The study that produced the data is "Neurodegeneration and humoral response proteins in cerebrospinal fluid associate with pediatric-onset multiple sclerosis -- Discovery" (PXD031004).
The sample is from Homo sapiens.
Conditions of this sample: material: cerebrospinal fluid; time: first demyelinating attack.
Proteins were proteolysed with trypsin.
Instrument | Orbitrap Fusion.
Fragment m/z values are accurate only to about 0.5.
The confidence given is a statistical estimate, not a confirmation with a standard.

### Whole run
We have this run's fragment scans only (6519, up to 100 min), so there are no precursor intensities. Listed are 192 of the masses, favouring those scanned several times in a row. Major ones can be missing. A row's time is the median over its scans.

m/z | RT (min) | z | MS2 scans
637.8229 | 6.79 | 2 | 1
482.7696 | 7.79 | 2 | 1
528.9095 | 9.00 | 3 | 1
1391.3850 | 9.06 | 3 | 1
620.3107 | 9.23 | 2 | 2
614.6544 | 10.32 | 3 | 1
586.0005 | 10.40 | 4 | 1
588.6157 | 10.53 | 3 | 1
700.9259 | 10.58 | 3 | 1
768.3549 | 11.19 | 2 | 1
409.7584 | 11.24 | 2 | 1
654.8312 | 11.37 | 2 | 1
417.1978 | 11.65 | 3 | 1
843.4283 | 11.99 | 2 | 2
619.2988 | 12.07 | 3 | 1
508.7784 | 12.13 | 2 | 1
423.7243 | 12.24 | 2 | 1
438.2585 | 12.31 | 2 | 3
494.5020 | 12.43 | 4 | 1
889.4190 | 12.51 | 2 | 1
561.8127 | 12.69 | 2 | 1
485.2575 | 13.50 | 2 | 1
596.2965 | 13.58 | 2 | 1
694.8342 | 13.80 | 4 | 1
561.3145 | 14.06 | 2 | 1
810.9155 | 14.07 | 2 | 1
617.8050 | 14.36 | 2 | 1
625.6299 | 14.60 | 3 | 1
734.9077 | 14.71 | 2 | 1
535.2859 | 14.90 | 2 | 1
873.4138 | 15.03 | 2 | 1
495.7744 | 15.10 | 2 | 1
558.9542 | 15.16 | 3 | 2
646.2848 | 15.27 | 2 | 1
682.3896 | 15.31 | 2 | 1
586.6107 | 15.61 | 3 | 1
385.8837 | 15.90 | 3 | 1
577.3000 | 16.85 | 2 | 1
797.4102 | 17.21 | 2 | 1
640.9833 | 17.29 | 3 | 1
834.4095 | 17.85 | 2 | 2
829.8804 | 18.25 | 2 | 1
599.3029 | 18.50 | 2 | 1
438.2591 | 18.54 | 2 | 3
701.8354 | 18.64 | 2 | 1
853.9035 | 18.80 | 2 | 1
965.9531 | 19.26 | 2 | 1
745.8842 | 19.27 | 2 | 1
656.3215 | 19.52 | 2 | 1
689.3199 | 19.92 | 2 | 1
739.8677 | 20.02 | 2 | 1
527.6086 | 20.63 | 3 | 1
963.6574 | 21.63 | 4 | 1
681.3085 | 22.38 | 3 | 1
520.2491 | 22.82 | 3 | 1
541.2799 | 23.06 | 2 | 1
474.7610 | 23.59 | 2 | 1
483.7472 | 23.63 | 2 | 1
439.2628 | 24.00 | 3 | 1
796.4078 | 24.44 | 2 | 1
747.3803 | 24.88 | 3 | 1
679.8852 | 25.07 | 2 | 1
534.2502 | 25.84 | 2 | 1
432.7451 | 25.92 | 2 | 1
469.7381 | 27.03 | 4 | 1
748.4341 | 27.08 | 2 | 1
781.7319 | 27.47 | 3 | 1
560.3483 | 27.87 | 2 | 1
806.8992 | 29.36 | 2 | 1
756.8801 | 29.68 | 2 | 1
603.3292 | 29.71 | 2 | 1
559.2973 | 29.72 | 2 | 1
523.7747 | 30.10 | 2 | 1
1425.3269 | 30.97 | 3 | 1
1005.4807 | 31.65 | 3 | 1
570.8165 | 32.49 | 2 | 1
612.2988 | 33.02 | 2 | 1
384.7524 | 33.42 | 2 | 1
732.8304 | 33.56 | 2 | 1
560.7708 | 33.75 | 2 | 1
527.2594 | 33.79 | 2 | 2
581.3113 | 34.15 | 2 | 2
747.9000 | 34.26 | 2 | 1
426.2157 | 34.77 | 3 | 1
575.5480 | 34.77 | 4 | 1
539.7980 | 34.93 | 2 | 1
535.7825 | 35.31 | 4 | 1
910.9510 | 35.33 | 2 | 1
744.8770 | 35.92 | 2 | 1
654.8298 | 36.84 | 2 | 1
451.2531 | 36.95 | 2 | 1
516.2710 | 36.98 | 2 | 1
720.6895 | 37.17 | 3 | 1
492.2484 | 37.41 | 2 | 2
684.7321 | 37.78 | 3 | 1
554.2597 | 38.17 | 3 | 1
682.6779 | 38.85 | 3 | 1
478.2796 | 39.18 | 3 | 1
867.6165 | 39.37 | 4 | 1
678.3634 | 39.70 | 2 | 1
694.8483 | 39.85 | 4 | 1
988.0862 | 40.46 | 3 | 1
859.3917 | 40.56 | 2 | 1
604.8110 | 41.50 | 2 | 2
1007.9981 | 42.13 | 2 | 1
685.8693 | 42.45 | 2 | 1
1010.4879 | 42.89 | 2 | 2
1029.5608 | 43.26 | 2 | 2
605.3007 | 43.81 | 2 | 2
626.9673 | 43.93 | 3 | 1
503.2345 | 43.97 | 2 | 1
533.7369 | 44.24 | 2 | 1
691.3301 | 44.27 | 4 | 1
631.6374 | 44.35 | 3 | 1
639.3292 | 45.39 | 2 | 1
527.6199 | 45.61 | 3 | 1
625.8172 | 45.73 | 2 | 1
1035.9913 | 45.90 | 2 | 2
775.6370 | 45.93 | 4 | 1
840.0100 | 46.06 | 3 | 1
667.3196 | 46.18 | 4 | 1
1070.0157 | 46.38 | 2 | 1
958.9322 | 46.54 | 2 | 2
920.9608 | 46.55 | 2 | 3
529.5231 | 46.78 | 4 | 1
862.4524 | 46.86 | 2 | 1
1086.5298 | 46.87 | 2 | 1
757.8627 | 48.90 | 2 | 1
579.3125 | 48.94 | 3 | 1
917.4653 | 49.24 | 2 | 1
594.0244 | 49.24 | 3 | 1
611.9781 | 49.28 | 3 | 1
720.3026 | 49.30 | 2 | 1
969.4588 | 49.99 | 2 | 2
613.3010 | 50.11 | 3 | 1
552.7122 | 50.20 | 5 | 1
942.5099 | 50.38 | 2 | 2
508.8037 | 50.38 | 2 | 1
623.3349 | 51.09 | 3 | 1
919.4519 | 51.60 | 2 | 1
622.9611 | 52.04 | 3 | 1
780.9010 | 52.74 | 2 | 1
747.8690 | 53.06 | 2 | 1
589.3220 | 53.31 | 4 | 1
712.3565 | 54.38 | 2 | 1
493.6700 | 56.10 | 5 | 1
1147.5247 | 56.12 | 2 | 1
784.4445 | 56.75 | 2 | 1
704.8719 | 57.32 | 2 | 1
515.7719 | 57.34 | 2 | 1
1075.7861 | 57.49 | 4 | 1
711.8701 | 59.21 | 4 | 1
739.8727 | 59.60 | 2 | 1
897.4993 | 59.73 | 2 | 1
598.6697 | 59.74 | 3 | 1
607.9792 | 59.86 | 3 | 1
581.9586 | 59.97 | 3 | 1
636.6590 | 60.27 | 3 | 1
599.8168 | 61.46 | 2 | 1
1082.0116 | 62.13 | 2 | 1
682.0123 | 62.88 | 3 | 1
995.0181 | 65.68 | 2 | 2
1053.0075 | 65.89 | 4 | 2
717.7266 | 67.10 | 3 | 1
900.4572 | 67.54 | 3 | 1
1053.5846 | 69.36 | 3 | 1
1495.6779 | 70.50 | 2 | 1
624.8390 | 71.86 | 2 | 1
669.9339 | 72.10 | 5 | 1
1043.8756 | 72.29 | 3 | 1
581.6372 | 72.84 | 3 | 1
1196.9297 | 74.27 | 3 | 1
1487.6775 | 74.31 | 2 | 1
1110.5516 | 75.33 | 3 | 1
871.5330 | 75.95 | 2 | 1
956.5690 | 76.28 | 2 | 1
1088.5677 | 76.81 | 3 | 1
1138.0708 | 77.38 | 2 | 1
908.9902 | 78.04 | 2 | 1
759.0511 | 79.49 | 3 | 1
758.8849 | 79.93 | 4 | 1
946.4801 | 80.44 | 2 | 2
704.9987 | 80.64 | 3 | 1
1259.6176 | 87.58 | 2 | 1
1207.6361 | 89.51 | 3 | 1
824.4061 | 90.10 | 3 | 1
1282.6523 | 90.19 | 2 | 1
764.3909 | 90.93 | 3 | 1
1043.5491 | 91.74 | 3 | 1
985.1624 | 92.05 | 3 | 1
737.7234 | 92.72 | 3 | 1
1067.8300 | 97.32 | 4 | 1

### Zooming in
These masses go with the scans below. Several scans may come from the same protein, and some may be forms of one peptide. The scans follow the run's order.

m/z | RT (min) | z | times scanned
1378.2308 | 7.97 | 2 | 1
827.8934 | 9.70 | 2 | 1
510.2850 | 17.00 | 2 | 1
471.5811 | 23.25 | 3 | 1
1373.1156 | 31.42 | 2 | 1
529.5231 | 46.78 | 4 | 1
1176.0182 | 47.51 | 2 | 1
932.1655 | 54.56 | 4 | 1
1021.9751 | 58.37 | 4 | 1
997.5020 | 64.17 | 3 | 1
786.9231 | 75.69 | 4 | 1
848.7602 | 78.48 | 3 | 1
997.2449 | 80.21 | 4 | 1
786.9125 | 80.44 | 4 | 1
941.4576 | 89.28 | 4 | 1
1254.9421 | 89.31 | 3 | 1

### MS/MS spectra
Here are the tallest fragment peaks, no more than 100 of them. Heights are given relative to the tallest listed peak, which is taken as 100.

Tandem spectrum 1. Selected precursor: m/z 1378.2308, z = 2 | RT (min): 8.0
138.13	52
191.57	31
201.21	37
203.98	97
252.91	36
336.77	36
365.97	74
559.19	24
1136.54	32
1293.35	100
Peaks accounted for:
b3 +AM(ox)F	365.97
b2-H2O	201.21
Rank 1: AM(ox)FLADTHLLGEFLGHWLDKLRR
Certainty: tentative, 60%
Close rivals: none of these - tentative, 40%

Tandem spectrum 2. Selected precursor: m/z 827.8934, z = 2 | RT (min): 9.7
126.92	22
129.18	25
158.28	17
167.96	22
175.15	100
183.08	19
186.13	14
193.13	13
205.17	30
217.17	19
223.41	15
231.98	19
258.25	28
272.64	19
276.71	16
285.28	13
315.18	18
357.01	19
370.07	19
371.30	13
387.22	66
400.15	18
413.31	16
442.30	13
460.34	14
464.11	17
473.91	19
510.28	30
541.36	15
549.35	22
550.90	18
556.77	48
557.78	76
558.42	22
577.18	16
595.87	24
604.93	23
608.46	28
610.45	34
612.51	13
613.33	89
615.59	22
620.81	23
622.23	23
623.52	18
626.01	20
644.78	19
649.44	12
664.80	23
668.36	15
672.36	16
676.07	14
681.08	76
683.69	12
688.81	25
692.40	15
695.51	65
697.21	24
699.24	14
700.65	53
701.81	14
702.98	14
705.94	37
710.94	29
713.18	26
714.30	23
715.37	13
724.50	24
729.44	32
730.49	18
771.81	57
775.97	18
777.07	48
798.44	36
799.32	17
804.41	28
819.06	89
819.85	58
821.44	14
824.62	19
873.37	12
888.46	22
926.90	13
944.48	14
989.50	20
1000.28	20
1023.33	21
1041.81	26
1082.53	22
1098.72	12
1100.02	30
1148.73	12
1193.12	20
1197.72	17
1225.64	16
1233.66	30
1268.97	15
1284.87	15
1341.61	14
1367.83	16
Peaks accounted for:
y1 +R	175.15
y3 +PD	387.22
y6 +DGI	672.36
y7 +G	729.44
y9 +SK	944.48
y12 +GSH	1225.64
y12 2+	613.33
y15 2+ +NSD	771.81
b3 +LNS	315.18
b8	798.44
b4-NH3	413.31
precursor-H2O 2+	819.06
y7 isotope	730.49
b8 isotope	799.32
Rank 1: LNSDGSHSKGDGIPDR
Certainty: confident, 99%

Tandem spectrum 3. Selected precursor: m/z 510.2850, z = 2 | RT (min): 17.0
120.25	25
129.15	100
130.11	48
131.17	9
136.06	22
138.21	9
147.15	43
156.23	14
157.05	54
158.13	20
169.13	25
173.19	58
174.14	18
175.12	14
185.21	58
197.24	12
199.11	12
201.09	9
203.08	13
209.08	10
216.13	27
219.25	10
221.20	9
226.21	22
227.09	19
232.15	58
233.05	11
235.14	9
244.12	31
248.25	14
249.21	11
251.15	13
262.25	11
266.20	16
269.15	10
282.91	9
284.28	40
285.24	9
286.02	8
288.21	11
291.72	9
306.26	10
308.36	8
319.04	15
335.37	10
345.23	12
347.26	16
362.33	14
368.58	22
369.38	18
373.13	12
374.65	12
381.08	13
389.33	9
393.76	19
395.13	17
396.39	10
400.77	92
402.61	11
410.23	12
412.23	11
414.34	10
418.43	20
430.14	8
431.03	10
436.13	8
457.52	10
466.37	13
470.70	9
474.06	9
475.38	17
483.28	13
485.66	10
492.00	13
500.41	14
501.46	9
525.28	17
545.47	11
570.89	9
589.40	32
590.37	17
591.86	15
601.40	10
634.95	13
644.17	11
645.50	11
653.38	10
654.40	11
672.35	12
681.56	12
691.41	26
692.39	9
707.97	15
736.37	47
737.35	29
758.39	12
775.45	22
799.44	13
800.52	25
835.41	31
Peaks accounted for:
y1 +R	175.12
y2 +G	232.15
y3 +D	347.26
y4 +K	475.38
y5 +N	589.40
y6 +F	736.37
y7 +V	835.41
b2 +AL	185.21
b3 +V	284.28
b3-H2O	266.20
a2 or y1-H2O	157.05
y6 isotope	737.35
Rank 1: ALVFNKDGR
Certainty: confident, 99%

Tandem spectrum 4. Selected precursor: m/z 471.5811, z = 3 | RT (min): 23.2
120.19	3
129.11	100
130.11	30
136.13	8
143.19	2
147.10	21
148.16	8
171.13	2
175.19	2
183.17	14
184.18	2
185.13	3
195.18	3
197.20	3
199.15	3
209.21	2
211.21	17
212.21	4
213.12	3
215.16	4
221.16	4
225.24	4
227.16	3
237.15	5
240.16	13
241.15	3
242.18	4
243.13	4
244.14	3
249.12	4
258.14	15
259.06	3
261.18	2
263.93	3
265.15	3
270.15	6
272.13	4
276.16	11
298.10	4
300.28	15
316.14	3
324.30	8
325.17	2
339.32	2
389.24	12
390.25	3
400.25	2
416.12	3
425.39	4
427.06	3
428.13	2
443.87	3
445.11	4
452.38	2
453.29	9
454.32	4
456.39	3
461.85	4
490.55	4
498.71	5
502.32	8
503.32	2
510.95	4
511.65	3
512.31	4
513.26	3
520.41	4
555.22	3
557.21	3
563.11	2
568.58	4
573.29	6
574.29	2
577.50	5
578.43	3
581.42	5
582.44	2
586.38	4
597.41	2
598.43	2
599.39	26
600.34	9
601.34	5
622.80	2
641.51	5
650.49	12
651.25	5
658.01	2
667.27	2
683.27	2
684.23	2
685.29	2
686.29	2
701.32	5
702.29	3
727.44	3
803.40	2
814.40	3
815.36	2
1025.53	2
Peaks accounted for:
y1 +K	147.10
y6	650.49
b2 +FQ	276.16
b4 +LL	502.32
y1-H2O	129.11
b2-H2O	258.14
b5-NH3	599.39
y3 or b3	389.24
b4 isotope	503.32
b5-NH3 isotope	600.34
Rank 1: FQLLNFSSSELK
Certainty: fairly confident, 90%

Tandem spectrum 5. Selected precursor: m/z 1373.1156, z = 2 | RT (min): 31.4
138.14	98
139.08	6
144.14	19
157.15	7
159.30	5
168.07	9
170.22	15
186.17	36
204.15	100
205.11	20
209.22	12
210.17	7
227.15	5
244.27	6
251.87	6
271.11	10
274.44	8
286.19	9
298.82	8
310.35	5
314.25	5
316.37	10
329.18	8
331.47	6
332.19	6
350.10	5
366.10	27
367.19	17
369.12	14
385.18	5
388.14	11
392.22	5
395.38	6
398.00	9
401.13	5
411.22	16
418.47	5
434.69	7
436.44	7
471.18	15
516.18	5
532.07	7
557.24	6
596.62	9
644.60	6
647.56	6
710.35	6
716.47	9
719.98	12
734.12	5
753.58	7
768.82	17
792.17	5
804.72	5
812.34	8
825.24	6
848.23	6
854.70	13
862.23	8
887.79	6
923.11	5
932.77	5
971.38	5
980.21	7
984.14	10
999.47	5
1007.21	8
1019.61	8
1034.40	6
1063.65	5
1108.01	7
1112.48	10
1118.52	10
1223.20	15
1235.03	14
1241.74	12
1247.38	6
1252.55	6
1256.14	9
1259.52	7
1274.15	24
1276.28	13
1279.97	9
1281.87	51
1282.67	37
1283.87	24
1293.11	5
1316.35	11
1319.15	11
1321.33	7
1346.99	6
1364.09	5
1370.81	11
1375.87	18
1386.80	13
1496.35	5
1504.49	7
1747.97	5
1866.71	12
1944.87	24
Peaks accounted for:
y12	1375.87
y22 2+	1279.97
b7	734.12
b8 +K	862.23
b9 +H	999.47
b10 +L	1112.48
b11 +E	1241.74
b12 +E	1370.81
y1-H2O	157.15
y2-H2O	286.19
y3-NH3	401.13
y16-NH3	1866.71
a9	971.38
precursor-H2O 2+	1364.09
Rank 1: GEDSSEEKHLEEPGETQNAFLNER
Certainty: fairly confident, 90%

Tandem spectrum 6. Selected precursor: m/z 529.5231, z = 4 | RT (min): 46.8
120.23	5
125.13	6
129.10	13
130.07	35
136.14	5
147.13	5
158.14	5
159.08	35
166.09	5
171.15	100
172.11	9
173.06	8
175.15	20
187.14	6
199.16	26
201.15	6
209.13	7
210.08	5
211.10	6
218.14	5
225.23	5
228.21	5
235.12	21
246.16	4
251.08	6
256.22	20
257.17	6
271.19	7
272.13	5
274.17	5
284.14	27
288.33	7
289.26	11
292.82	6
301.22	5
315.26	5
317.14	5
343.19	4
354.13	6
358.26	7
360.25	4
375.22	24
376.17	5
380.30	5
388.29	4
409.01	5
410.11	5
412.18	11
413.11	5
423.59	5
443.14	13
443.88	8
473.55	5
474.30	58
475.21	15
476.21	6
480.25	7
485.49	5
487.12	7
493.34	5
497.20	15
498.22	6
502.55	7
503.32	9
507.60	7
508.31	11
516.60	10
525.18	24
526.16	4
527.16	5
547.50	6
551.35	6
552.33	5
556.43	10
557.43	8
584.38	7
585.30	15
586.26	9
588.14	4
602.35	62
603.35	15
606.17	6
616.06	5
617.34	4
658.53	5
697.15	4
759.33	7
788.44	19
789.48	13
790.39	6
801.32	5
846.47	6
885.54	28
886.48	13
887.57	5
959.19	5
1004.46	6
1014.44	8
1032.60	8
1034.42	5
Peaks accounted for:
y1 +R	175.15
y3 +SL	375.22
y4 +V	474.30
y5 +Q	602.35
y6 +W	788.44
y7 +P	885.54
b2 +VV	199.16
b3 +G	256.22
y1-NH3	158.14
y2-NH3	271.19
y3-NH3	358.26
y5-H2O	584.38
y5-NH3	585.30
b6-H2O	497.20
a2	171.15
a3	228.21
precursor-H2O 4+	525.18
Imm-W	159.08
y3 isotope	376.17
y4 isotope	475.21
b6-H2O isotope	498.22
y5 isotope	603.35
y6 isotope	789.48
y7 isotope	886.48
Rank 1: VVGGCVAHPHSWPWQVSLR
Certainty: confident, 99%

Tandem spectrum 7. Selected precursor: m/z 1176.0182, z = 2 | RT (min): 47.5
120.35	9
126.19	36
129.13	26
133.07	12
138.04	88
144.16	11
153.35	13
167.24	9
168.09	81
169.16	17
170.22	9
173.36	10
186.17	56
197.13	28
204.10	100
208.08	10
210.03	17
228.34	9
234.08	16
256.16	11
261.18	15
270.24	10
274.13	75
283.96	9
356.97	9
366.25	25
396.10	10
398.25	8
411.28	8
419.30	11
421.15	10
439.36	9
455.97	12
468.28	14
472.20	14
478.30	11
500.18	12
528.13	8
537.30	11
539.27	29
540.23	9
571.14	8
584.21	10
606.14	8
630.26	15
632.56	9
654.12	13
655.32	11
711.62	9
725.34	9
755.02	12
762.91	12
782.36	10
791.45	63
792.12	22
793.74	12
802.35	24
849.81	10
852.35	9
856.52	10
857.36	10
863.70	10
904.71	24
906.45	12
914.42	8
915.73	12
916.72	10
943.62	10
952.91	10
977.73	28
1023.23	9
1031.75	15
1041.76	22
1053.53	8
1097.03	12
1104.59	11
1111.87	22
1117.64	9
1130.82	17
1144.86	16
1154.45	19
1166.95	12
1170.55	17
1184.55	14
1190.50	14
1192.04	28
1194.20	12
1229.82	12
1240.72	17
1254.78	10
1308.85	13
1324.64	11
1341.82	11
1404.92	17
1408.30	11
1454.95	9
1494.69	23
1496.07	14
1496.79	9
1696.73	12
Peaks accounted for:
y13	1254.78
y14 +S	1341.82
y22 2+	906.45
b9	654.12
b10 +A	725.34
b11 +G	782.36
y14-NH3	1324.64
y17-H2O	1494.69
a2	197.13
a5	398.25
precursor-H2O 2+	1166.95
Rank 1: HSSGGGGGGAGGGGGSM(ox)GGGGSGFISGRR
Certainty: fairly confident, 90%

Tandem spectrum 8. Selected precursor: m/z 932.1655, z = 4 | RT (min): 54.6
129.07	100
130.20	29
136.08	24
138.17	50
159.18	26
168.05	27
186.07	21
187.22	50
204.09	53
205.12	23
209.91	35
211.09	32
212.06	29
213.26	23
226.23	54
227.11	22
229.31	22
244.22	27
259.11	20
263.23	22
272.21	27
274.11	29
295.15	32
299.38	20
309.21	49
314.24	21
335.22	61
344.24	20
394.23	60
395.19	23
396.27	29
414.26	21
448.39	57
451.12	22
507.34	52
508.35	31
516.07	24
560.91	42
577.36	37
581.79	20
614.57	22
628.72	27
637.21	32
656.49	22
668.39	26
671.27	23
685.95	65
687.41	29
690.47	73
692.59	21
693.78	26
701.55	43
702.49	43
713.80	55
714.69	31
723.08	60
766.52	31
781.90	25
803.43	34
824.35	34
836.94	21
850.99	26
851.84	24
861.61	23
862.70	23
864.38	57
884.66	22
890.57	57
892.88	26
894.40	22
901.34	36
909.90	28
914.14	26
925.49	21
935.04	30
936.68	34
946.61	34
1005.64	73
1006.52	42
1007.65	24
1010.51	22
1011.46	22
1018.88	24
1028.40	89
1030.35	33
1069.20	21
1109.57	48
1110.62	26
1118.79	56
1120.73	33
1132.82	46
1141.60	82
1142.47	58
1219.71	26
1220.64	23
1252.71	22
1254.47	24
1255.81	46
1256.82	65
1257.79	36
Peaks accounted for:
y3 +STK	335.22
y4 +L	448.39
y5 +E	577.36
y6 +I	690.47
y7 +L	803.43
y8 +S	890.57
y9 +D	1005.64
y10 +I	1118.79
y11 +T	1219.71
b3 +RKE	414.26
b6 +AEG	671.27
b9 2+ +TEE	516.07
b14 2+	766.52
b18 2+	1010.51
b20 2+ +M(ox)D	1141.60
b3-H2O	396.27
y13 2+ or b19 3+	723.08
y9 isotope	1006.52
y11 isotope	1220.64
Rank 1: RKEAEGTEEGGEEEDDEEM(ox)DPQTIDSLIELSTK
Certainty: confident, 99%

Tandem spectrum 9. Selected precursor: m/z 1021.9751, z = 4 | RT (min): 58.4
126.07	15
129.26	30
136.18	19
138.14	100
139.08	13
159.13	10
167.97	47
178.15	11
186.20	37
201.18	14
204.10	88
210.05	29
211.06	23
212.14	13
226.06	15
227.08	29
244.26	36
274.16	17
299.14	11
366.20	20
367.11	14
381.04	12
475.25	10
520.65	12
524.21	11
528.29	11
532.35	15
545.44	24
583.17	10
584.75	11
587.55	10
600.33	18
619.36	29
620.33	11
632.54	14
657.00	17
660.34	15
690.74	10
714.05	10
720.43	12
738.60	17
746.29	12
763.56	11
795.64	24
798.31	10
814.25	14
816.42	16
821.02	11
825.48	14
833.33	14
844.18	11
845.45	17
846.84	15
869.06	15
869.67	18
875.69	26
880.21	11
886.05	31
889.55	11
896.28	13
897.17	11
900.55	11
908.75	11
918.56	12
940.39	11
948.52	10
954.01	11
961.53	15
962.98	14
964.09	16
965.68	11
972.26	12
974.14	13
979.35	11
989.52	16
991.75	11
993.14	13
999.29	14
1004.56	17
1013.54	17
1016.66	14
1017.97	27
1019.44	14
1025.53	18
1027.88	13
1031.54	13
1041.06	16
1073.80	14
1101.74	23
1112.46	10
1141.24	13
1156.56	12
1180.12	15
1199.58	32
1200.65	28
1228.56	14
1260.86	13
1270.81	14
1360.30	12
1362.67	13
Peaks accounted for:
y3 +WNR	475.25
y4 +G	532.35
y5 +S	619.36
y7 +NY	896.28
y8 +E	1025.53
y9 +S	1112.46
y10 +S	1199.58
y11 +Y	1362.67
y17 2+	999.29
y21 2+	1180.12
b2 +SW	274.16
b7	825.48
b19 2+	1101.74
Imm-Y	136.18
Imm-W	159.13
y5 isotope	620.33
y10 isotope	1200.65
Rank 1: SWSLLHTEC(cam)LPEIC(cam)AGPHLPHSTVYSSENYSGWNR
Certainty: confident, 99%

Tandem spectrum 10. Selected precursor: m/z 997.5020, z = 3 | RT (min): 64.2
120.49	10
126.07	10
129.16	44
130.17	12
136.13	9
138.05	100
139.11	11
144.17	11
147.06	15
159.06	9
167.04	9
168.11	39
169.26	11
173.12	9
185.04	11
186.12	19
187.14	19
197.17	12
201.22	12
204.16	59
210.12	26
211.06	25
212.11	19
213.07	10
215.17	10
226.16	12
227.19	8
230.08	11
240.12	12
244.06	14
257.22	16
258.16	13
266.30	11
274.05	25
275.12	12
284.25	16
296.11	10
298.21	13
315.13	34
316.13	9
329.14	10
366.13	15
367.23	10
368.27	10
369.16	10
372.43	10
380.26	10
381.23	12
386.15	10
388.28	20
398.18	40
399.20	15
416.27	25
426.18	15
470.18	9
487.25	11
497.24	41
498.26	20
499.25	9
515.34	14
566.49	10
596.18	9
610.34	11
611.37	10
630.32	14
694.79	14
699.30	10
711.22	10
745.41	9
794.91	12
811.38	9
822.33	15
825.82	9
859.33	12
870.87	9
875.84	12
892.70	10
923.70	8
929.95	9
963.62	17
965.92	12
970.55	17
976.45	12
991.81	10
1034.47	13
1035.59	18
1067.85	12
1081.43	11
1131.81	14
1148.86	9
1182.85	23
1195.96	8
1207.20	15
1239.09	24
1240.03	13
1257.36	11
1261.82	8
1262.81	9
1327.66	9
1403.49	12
Peaks accounted for:
y1 +K	147.06
y2 2+ +Q	138.05
y3 +L	388.28
y6 +DLE	745.41
y8 +AM(ox)	963.62
y9 +A	1034.47
y11 +NL	1261.82
y19 2+	1131.81
b3 +ADQ	315.13
b4 +T	416.27
b5 +V	515.34
y1-H2O	129.16
y2-H2O	257.22
b4-H2O	398.18
b5-H2O	497.24
b6-H2O	610.34
precursor-H2O 3+	991.81
Rank 1: ADQTVLTEDEKKELENLAAM(ox)DLELQK
Certainty: confident, 99%

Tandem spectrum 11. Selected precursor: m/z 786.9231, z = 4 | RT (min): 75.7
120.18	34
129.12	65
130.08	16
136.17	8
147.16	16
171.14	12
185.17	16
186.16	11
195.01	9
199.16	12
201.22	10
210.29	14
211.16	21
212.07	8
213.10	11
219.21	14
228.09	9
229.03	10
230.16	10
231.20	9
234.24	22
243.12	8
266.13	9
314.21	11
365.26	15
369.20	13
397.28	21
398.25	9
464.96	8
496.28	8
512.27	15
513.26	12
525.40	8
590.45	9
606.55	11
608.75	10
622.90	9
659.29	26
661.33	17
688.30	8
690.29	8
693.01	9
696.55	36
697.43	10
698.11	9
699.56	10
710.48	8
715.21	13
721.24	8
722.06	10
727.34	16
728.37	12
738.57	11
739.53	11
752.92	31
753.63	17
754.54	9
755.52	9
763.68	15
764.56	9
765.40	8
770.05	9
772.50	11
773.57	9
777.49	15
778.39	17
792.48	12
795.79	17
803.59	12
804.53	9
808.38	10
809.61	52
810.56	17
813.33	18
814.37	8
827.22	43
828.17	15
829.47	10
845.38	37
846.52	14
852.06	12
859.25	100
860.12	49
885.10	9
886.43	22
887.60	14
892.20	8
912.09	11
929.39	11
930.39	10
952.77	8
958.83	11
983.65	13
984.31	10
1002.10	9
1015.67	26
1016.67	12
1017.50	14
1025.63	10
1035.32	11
Peaks accounted for:
y1 +K	147.16
y2 +S	234.24
y3 +M	365.26
y4 +F	512.27
y5 +F	659.29
y6 +I	772.50
y7 +N	886.43
b3 +TIV	314.21
b11 2+	696.55
b12 2+ +I	752.92
b13 2+ +I	809.61
b14 2+ +V	859.25
y1-H2O	129.12
Imm-F	120.18
Rank 1: TIVRFNRPFLM(ox)IIVPTDTQNIFFMSK
Certainty: confident, 99%

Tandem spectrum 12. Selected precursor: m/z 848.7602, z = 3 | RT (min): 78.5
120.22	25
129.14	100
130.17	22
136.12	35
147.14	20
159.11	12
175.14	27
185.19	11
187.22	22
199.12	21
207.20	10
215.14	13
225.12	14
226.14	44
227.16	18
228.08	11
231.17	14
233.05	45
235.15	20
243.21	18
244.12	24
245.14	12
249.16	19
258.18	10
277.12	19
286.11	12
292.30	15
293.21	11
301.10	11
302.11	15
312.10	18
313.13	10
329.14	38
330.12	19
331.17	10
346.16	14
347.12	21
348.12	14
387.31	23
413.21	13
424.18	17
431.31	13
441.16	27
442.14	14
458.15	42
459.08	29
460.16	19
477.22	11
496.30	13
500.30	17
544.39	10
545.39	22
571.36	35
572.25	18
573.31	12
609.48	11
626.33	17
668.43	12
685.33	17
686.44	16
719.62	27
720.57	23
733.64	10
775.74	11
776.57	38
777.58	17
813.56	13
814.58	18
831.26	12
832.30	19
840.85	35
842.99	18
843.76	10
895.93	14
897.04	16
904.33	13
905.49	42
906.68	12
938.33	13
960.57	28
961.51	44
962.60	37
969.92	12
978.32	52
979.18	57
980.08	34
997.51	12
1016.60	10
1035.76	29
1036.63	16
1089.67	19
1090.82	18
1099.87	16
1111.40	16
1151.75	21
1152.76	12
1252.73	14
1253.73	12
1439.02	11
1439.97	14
Peaks accounted for:
y1 +K	147.14
y14 2+	776.57
y17 2+ +KEI	961.51
y21 2+	1151.75
b2 +EL	243.21
b6 2+	312.10
y1-H2O	129.14
y3-NH3	346.16
b2-H2O	225.12
a2 or b4 2+	215.14
precursor-H2O 3+	842.99
Rank 1: ELGEHGKEILLSNSDPHDIPESK
Certainty: tentative, 60%
Close rivals: none of these - tentative, 40%

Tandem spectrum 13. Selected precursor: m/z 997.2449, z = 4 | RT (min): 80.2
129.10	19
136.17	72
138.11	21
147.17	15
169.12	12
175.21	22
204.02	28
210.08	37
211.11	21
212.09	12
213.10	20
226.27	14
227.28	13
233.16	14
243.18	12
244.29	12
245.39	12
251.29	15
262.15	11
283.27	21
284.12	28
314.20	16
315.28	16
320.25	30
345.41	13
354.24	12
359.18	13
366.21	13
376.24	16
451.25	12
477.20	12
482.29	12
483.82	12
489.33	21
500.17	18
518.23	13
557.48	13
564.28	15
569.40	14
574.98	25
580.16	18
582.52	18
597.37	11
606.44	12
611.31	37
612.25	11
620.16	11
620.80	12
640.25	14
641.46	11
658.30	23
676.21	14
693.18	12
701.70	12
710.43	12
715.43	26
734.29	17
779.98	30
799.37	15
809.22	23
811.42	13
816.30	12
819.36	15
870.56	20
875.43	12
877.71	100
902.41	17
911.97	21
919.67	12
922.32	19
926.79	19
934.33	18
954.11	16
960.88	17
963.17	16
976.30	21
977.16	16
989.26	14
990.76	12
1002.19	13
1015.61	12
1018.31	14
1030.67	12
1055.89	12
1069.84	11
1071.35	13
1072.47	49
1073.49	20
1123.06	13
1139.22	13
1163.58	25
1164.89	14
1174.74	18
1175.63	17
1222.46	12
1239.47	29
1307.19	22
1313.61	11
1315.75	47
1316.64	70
Peaks accounted for:
y1 +K	147.17
y2 +D	262.15
y3 +N	376.24
y4 +I	489.33
y6 +LL	715.43
y9 +PME	1072.47
y20 2+	1139.22
y21 2+ +A	1174.74
y24 2+ +PGQ	1315.75
y24 3+	877.71
b2 +SS	175.21
b6	518.23
b8 +GT	676.21
y1-H2O	129.10
y3-NH3	359.18
b6-H2O	500.17
b8-H2O	658.30
b10-H2O	902.41
b13-H2O	1239.47
a3	204.02
Imm-Y	136.17
y9 isotope	1073.49
Rank 1: SSGTGQGTPFSYSVPGQANEIVLLEAGHEPMELLINDK
Certainty: fairly confident, 90%

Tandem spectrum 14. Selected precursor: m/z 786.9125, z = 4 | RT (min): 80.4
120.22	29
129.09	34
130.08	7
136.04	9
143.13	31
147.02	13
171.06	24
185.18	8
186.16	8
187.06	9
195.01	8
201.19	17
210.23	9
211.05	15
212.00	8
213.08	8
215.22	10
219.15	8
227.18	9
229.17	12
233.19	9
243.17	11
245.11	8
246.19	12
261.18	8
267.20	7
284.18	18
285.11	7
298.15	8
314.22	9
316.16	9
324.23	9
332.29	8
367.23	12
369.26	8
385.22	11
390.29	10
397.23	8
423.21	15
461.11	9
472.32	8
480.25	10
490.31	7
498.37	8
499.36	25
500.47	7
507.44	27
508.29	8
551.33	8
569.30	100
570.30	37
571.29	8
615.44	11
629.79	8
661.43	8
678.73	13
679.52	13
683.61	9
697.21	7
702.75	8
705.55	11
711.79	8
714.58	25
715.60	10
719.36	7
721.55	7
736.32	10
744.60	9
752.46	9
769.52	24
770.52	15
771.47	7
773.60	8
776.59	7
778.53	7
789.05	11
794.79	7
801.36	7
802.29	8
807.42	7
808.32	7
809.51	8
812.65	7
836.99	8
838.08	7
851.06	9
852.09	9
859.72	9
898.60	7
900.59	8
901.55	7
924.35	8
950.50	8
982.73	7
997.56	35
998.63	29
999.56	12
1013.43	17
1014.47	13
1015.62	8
Peaks accounted for:
y1 +K	147.02
y2 +V	246.19
y4 +PE	472.32
y5 +P	569.30
y7 +SI	769.52
y8 +M	900.59
y9 +P	997.56
y9 2+	499.36
y15 2+	859.72
b2 +AV	171.06
b3 +L	284.18
b4 +T	385.22
b5 +I	498.37
b15 2+	714.58
y1-H2O	129.09
y2-NH3	229.17
y5-H2O	551.33
b4-H2O	367.23
b15-H2O 2+	705.55
a2	143.13
y5 isotope	570.30
y7 isotope	770.52
Rank 1: AVLTIDEKGTEAAGAM(ox)FLEAIPMSIPPEVK
Certainty: leaning, 80%
Close rivals: AVLTIDEKGTEAAGAMFLEAIPM(ox)SIPPEVK - doubtful, 20%

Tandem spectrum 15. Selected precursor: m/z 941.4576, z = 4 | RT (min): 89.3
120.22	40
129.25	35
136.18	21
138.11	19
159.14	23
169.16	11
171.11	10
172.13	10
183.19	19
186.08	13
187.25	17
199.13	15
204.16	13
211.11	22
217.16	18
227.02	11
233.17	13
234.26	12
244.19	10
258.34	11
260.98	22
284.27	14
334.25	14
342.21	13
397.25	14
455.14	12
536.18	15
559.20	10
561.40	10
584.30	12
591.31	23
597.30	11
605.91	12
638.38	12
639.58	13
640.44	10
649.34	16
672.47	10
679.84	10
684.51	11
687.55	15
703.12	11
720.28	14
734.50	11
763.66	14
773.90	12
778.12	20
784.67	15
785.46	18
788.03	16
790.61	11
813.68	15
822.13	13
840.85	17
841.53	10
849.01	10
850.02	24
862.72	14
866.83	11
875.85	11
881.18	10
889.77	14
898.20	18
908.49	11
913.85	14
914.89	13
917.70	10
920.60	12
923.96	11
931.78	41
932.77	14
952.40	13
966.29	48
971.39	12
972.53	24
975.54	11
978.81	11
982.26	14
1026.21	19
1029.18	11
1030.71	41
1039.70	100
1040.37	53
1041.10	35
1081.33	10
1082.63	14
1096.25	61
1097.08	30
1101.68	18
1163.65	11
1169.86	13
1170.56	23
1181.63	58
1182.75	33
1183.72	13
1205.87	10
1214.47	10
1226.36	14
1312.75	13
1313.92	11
Peaks accounted for:
y5	597.30
y6 +S	684.51
y7 +T	785.46
y8 +W	971.39
y10 +PL	1181.63
y11 +M	1312.75
b3 2+ +TRY	211.11
b4 +D	536.18
b5 +I	649.34
b14 2+	850.02
b17 2+ +YSE	1039.70
b18 2+ +I	1096.25
b20 2+ +FL	1226.36
b17-H2O 2+	1030.71
b15 2+ or b23 3+	931.78
b9 or y10-H2O	1163.65
y20 2+ or b19 2+	1169.86
Imm-F	120.22
Imm-Y	136.18
Imm-W	159.14
y10 isotope	1182.75
y11 isotope	1313.92
Rank 1: TRYDILYHTDFESGYSEIFLMPLWTSYTVSK
Certainty: confident, 99%

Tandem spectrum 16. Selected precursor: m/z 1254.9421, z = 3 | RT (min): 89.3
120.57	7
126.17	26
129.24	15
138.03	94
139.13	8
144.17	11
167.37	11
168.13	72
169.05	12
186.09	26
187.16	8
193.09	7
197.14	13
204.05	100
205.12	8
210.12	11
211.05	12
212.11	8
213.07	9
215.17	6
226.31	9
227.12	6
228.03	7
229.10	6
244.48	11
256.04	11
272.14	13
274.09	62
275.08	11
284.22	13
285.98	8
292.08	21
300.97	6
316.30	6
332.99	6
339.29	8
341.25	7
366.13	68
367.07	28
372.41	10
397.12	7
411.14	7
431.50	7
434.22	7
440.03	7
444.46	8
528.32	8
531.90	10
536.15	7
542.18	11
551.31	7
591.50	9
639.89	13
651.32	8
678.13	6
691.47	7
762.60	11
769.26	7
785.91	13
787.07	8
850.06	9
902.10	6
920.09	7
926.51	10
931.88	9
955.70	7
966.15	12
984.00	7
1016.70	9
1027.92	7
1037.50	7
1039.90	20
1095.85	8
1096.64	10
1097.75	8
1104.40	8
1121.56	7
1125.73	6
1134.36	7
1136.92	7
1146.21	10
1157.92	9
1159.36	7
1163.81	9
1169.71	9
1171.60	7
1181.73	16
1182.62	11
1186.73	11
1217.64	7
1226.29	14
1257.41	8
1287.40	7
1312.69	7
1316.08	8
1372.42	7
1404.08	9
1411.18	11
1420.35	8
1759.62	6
Same neutral mass as scan 15, in a different charge state and at about the same time. Recurring here: that scan's b3 2+, b4, b14 2+, b17 2+, b20 2+, y10 and y11.
Peaks accounted for:
y3 2+ +VSK	167.37
y4 +T	434.22
y10	1181.73
y10 2+	591.50
y11 +M	1312.69
b3 2+ +TRY	211.05
b4 +D	536.15
b6 +IL	762.60
b8 2+ +YH	531.90
b10 2+ +TD	639.89
b14 2+	850.06
b17 2+ +YSE	1039.90
b20 2+ +IFL	1226.29
b16-H2O 2+	966.15
b15 2+ or b23 3+	931.88
b18 2+ or y19-H2O 2+	1095.85
b19 2+ or y20 2+	1169.71
y10 isotope	1182.62
Rank 1: TRYDILYHTDFESGYSEIFLMPLWTSYTVSK
Certainty: confident, 99%

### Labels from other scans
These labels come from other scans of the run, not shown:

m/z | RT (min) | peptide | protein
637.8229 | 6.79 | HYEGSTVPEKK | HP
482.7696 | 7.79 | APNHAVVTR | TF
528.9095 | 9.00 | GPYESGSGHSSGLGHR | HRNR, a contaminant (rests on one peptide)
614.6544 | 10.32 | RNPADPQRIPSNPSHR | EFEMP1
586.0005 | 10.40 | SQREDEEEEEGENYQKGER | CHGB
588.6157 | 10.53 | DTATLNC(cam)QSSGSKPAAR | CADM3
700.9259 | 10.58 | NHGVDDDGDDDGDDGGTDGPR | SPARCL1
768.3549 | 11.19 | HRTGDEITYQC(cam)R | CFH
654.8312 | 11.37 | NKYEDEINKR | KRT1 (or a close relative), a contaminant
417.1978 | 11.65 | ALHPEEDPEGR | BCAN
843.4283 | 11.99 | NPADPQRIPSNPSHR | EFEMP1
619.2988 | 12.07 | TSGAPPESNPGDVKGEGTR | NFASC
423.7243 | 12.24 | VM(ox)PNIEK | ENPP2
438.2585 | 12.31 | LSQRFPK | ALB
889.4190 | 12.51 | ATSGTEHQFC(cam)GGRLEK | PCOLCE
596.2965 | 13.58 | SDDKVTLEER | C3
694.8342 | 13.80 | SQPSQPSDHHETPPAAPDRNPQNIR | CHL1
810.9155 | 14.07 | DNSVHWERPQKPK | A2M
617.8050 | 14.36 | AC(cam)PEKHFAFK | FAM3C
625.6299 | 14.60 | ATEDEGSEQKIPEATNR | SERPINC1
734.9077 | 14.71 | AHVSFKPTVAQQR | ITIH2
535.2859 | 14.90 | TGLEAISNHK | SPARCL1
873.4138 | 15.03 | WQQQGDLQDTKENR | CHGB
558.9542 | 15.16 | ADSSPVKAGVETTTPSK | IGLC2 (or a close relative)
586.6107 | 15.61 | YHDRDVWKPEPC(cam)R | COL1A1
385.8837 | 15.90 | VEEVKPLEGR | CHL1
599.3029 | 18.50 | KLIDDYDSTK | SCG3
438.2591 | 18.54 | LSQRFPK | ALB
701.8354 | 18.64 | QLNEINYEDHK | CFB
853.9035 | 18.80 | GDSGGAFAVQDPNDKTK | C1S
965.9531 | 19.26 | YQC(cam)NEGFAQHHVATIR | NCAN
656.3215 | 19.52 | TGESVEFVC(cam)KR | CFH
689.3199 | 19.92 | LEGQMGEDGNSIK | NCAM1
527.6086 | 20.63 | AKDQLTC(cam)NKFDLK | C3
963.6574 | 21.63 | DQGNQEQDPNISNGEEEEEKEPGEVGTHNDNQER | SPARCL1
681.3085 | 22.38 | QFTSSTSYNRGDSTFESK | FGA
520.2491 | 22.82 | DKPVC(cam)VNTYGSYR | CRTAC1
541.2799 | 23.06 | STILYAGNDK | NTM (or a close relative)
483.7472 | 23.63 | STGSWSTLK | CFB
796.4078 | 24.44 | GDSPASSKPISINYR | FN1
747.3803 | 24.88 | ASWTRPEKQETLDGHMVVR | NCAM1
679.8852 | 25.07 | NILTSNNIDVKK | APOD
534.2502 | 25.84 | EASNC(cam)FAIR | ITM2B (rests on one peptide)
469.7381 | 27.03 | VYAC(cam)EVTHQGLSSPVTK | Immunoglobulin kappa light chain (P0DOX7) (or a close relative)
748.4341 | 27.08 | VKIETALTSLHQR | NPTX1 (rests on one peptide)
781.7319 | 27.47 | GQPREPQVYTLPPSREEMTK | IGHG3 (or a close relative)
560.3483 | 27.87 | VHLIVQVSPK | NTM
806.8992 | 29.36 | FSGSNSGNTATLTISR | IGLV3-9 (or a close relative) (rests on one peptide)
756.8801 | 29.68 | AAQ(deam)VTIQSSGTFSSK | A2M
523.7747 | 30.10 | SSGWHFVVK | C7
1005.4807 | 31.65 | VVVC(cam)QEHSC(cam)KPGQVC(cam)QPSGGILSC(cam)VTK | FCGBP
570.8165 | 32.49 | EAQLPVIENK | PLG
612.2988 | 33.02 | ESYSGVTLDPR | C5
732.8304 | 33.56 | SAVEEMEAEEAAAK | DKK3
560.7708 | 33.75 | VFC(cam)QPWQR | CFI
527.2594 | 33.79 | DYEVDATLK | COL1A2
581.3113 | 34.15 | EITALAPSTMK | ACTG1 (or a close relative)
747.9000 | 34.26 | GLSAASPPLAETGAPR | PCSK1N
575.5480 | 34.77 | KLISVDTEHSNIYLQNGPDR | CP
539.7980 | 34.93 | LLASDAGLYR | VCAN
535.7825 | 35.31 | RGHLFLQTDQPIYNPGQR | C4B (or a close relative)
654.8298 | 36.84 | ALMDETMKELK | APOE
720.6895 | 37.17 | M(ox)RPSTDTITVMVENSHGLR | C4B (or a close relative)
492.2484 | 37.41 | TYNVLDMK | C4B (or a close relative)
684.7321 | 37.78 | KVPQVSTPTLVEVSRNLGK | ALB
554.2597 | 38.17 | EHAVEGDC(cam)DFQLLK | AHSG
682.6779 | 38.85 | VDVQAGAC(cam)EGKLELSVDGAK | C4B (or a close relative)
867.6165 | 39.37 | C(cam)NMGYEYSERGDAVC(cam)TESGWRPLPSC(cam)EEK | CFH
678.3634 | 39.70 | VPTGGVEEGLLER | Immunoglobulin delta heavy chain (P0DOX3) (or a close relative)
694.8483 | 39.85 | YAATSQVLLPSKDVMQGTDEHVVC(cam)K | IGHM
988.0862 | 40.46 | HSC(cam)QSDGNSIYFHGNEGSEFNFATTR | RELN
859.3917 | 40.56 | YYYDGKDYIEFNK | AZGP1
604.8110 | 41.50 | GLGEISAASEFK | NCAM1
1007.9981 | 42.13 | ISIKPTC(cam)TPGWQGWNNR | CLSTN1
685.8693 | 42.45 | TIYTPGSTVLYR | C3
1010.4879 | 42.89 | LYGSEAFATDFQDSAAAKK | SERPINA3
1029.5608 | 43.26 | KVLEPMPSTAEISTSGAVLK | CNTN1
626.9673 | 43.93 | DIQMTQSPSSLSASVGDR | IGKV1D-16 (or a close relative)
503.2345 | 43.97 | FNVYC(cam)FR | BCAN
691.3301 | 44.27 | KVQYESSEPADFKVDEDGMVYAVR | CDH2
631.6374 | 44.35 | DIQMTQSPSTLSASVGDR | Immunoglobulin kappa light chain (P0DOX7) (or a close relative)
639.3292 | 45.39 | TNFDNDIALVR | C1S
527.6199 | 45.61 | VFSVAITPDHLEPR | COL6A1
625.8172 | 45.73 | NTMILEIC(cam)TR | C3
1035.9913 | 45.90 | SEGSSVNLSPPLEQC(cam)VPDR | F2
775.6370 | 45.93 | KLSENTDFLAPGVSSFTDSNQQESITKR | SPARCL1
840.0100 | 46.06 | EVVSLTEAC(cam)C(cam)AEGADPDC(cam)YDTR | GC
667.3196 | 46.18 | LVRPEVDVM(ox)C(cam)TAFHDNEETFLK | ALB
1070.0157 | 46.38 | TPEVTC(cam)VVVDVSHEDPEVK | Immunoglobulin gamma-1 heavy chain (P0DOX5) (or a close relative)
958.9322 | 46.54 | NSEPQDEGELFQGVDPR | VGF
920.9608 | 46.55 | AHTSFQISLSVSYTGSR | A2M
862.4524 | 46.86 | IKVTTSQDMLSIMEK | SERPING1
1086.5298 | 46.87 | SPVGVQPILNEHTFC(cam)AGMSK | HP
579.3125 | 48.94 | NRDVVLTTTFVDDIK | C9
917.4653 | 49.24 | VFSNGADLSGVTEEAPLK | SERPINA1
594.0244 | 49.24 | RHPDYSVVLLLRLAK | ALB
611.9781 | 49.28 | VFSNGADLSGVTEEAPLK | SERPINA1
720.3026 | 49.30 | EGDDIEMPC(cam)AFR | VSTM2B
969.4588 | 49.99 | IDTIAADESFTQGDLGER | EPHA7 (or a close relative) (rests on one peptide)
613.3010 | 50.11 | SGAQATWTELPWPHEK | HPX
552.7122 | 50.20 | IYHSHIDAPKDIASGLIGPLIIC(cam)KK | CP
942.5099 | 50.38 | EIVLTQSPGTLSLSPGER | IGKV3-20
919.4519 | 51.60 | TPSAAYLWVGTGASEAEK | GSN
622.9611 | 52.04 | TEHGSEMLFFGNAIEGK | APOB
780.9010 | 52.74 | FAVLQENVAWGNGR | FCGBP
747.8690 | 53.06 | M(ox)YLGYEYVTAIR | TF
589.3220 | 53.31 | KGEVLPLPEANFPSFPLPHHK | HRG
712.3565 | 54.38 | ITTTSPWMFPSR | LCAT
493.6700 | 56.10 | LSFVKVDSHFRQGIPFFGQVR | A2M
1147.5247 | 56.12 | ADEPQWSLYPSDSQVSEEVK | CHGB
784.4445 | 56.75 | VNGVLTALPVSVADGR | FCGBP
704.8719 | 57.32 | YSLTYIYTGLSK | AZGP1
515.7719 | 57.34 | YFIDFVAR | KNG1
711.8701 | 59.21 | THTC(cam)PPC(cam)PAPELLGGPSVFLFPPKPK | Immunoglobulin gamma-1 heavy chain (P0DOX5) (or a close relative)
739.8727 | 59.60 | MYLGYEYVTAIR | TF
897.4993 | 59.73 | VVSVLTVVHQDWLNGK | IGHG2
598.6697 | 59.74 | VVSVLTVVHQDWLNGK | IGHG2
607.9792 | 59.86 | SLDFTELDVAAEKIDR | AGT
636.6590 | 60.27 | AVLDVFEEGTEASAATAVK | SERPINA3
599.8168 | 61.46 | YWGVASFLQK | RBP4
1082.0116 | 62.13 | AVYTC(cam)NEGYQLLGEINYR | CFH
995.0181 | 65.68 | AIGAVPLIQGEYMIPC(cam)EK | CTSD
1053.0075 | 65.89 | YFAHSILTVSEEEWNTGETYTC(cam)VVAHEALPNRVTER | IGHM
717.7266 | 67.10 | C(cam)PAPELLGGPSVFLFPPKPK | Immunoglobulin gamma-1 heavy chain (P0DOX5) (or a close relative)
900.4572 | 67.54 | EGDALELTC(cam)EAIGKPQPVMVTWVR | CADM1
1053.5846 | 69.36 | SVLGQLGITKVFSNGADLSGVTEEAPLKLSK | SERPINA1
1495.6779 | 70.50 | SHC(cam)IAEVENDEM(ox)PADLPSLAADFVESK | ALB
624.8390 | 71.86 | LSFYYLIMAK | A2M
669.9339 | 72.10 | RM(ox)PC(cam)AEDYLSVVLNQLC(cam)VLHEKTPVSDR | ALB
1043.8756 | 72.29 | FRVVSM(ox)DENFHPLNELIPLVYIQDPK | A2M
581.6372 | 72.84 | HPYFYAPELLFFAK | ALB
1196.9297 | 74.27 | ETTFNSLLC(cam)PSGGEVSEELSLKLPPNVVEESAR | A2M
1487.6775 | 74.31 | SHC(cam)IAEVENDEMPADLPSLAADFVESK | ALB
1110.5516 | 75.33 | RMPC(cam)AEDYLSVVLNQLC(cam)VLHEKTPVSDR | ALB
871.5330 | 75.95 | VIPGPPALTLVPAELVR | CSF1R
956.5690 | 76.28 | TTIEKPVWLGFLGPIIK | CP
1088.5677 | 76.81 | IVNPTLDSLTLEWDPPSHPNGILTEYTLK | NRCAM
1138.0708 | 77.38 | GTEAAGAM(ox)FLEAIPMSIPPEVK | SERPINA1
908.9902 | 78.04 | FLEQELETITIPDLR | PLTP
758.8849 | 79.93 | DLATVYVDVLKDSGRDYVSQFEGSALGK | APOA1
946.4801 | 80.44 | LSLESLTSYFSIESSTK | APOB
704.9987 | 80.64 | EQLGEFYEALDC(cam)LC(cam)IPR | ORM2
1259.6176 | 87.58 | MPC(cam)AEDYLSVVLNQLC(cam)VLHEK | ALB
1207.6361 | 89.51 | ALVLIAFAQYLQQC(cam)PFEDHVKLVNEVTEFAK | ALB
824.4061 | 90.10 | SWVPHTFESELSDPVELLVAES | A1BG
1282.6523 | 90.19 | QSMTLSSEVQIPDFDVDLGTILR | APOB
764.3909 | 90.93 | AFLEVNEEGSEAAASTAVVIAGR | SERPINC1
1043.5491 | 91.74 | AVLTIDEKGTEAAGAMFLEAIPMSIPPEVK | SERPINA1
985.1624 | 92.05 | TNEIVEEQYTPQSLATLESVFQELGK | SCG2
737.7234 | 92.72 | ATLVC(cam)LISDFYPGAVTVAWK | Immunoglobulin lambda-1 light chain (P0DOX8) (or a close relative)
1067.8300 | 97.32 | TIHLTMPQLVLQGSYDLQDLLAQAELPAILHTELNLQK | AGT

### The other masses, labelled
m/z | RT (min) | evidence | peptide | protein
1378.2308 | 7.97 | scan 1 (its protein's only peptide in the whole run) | AM(ox)FLADTHLLGEFLGHWLDKLRR (uncertain) | MPPE1, if the peptide is right (rests on one peptide)
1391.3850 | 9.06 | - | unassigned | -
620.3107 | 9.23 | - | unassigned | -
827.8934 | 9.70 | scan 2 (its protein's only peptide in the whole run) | LNSDGSHSKGDGIPDR | IGLV4-69 (rests on one peptide)
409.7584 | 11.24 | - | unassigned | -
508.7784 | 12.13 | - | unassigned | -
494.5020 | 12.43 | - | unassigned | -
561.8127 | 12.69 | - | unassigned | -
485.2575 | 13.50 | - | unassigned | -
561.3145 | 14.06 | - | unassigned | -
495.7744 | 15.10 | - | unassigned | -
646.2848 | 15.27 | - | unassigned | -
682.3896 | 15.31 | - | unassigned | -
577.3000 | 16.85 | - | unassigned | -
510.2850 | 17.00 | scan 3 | ALVFNKDGR | RELN
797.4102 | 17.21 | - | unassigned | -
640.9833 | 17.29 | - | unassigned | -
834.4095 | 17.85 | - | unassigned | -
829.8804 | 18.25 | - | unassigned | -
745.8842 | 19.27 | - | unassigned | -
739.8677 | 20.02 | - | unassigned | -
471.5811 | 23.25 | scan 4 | FQLLNFSSSELK | CADM1
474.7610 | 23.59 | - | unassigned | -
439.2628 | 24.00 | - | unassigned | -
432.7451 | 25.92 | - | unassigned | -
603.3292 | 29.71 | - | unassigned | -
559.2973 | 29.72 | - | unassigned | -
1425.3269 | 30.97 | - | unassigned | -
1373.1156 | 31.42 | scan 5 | GEDSSEEKHLEEPGETQNAFLNER | CHGB
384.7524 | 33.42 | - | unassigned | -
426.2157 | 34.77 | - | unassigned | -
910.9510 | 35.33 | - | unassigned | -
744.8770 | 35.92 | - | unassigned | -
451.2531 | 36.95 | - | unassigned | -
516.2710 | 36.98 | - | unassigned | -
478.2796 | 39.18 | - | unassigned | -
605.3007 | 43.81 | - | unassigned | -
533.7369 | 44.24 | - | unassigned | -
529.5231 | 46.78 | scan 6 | VVGGCVAHPHSWPWQVSLR | PLG
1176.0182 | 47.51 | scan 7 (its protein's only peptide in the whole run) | HSSGGGGGGAGGGGGSM(ox)GGGGSGFISGRR | MLLT6 (rests on one peptide)
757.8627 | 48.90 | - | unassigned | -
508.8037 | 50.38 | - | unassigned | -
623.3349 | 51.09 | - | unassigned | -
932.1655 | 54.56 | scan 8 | RKEAEGTEEGGEEEDDEEM(ox)DPQTIDSLIELSTK | VGF
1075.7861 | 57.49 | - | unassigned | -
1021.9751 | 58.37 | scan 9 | SWSLLHTEC(cam)LPEIC(cam)AGPHLPHSTVYSSENYSGWNR | RELN
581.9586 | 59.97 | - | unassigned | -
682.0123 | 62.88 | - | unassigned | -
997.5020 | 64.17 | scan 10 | ADQTVLTEDEKKELENLAAM(ox)DLELQK | CHGB
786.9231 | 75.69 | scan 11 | TIVRFNRPFLM(ox)IIVPTDTQNIFFMSK | SERPINA3
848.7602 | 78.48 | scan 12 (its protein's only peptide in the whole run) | ELGEHGKEILLSNSDPHDIPESK (uncertain) | AKAP9, if the peptide is right (rests on one peptide)
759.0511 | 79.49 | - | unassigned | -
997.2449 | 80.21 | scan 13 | SSGTGQGTPFSYSVPGQANEIVLLEAGHEPMELLINDK | NPTXR
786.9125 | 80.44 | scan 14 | AVLTIDEKGTEAAGAM(ox)FLEAIPMSIPPEVK (site uncertain) | SERPINA1
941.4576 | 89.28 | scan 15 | TRYDILYHTDFESGYSEIFLMPLWTSYTVSK | ENPP2
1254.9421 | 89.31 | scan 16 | TRYDILYHTDFESGYSEIFLMPLWTSYTVSK | ENPP2

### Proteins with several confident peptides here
- Scans 3 and 9: 2 peptides of Reelin (RELN, P78509). These scans cover residues 600-634 and 746-754 of its 3460 residues.
- Scans 5 and 10: 2 peptides of Secretogranin-1 (CHGB, P05060). These scans cover residues 179-202 and 643-668 of its 677 residues.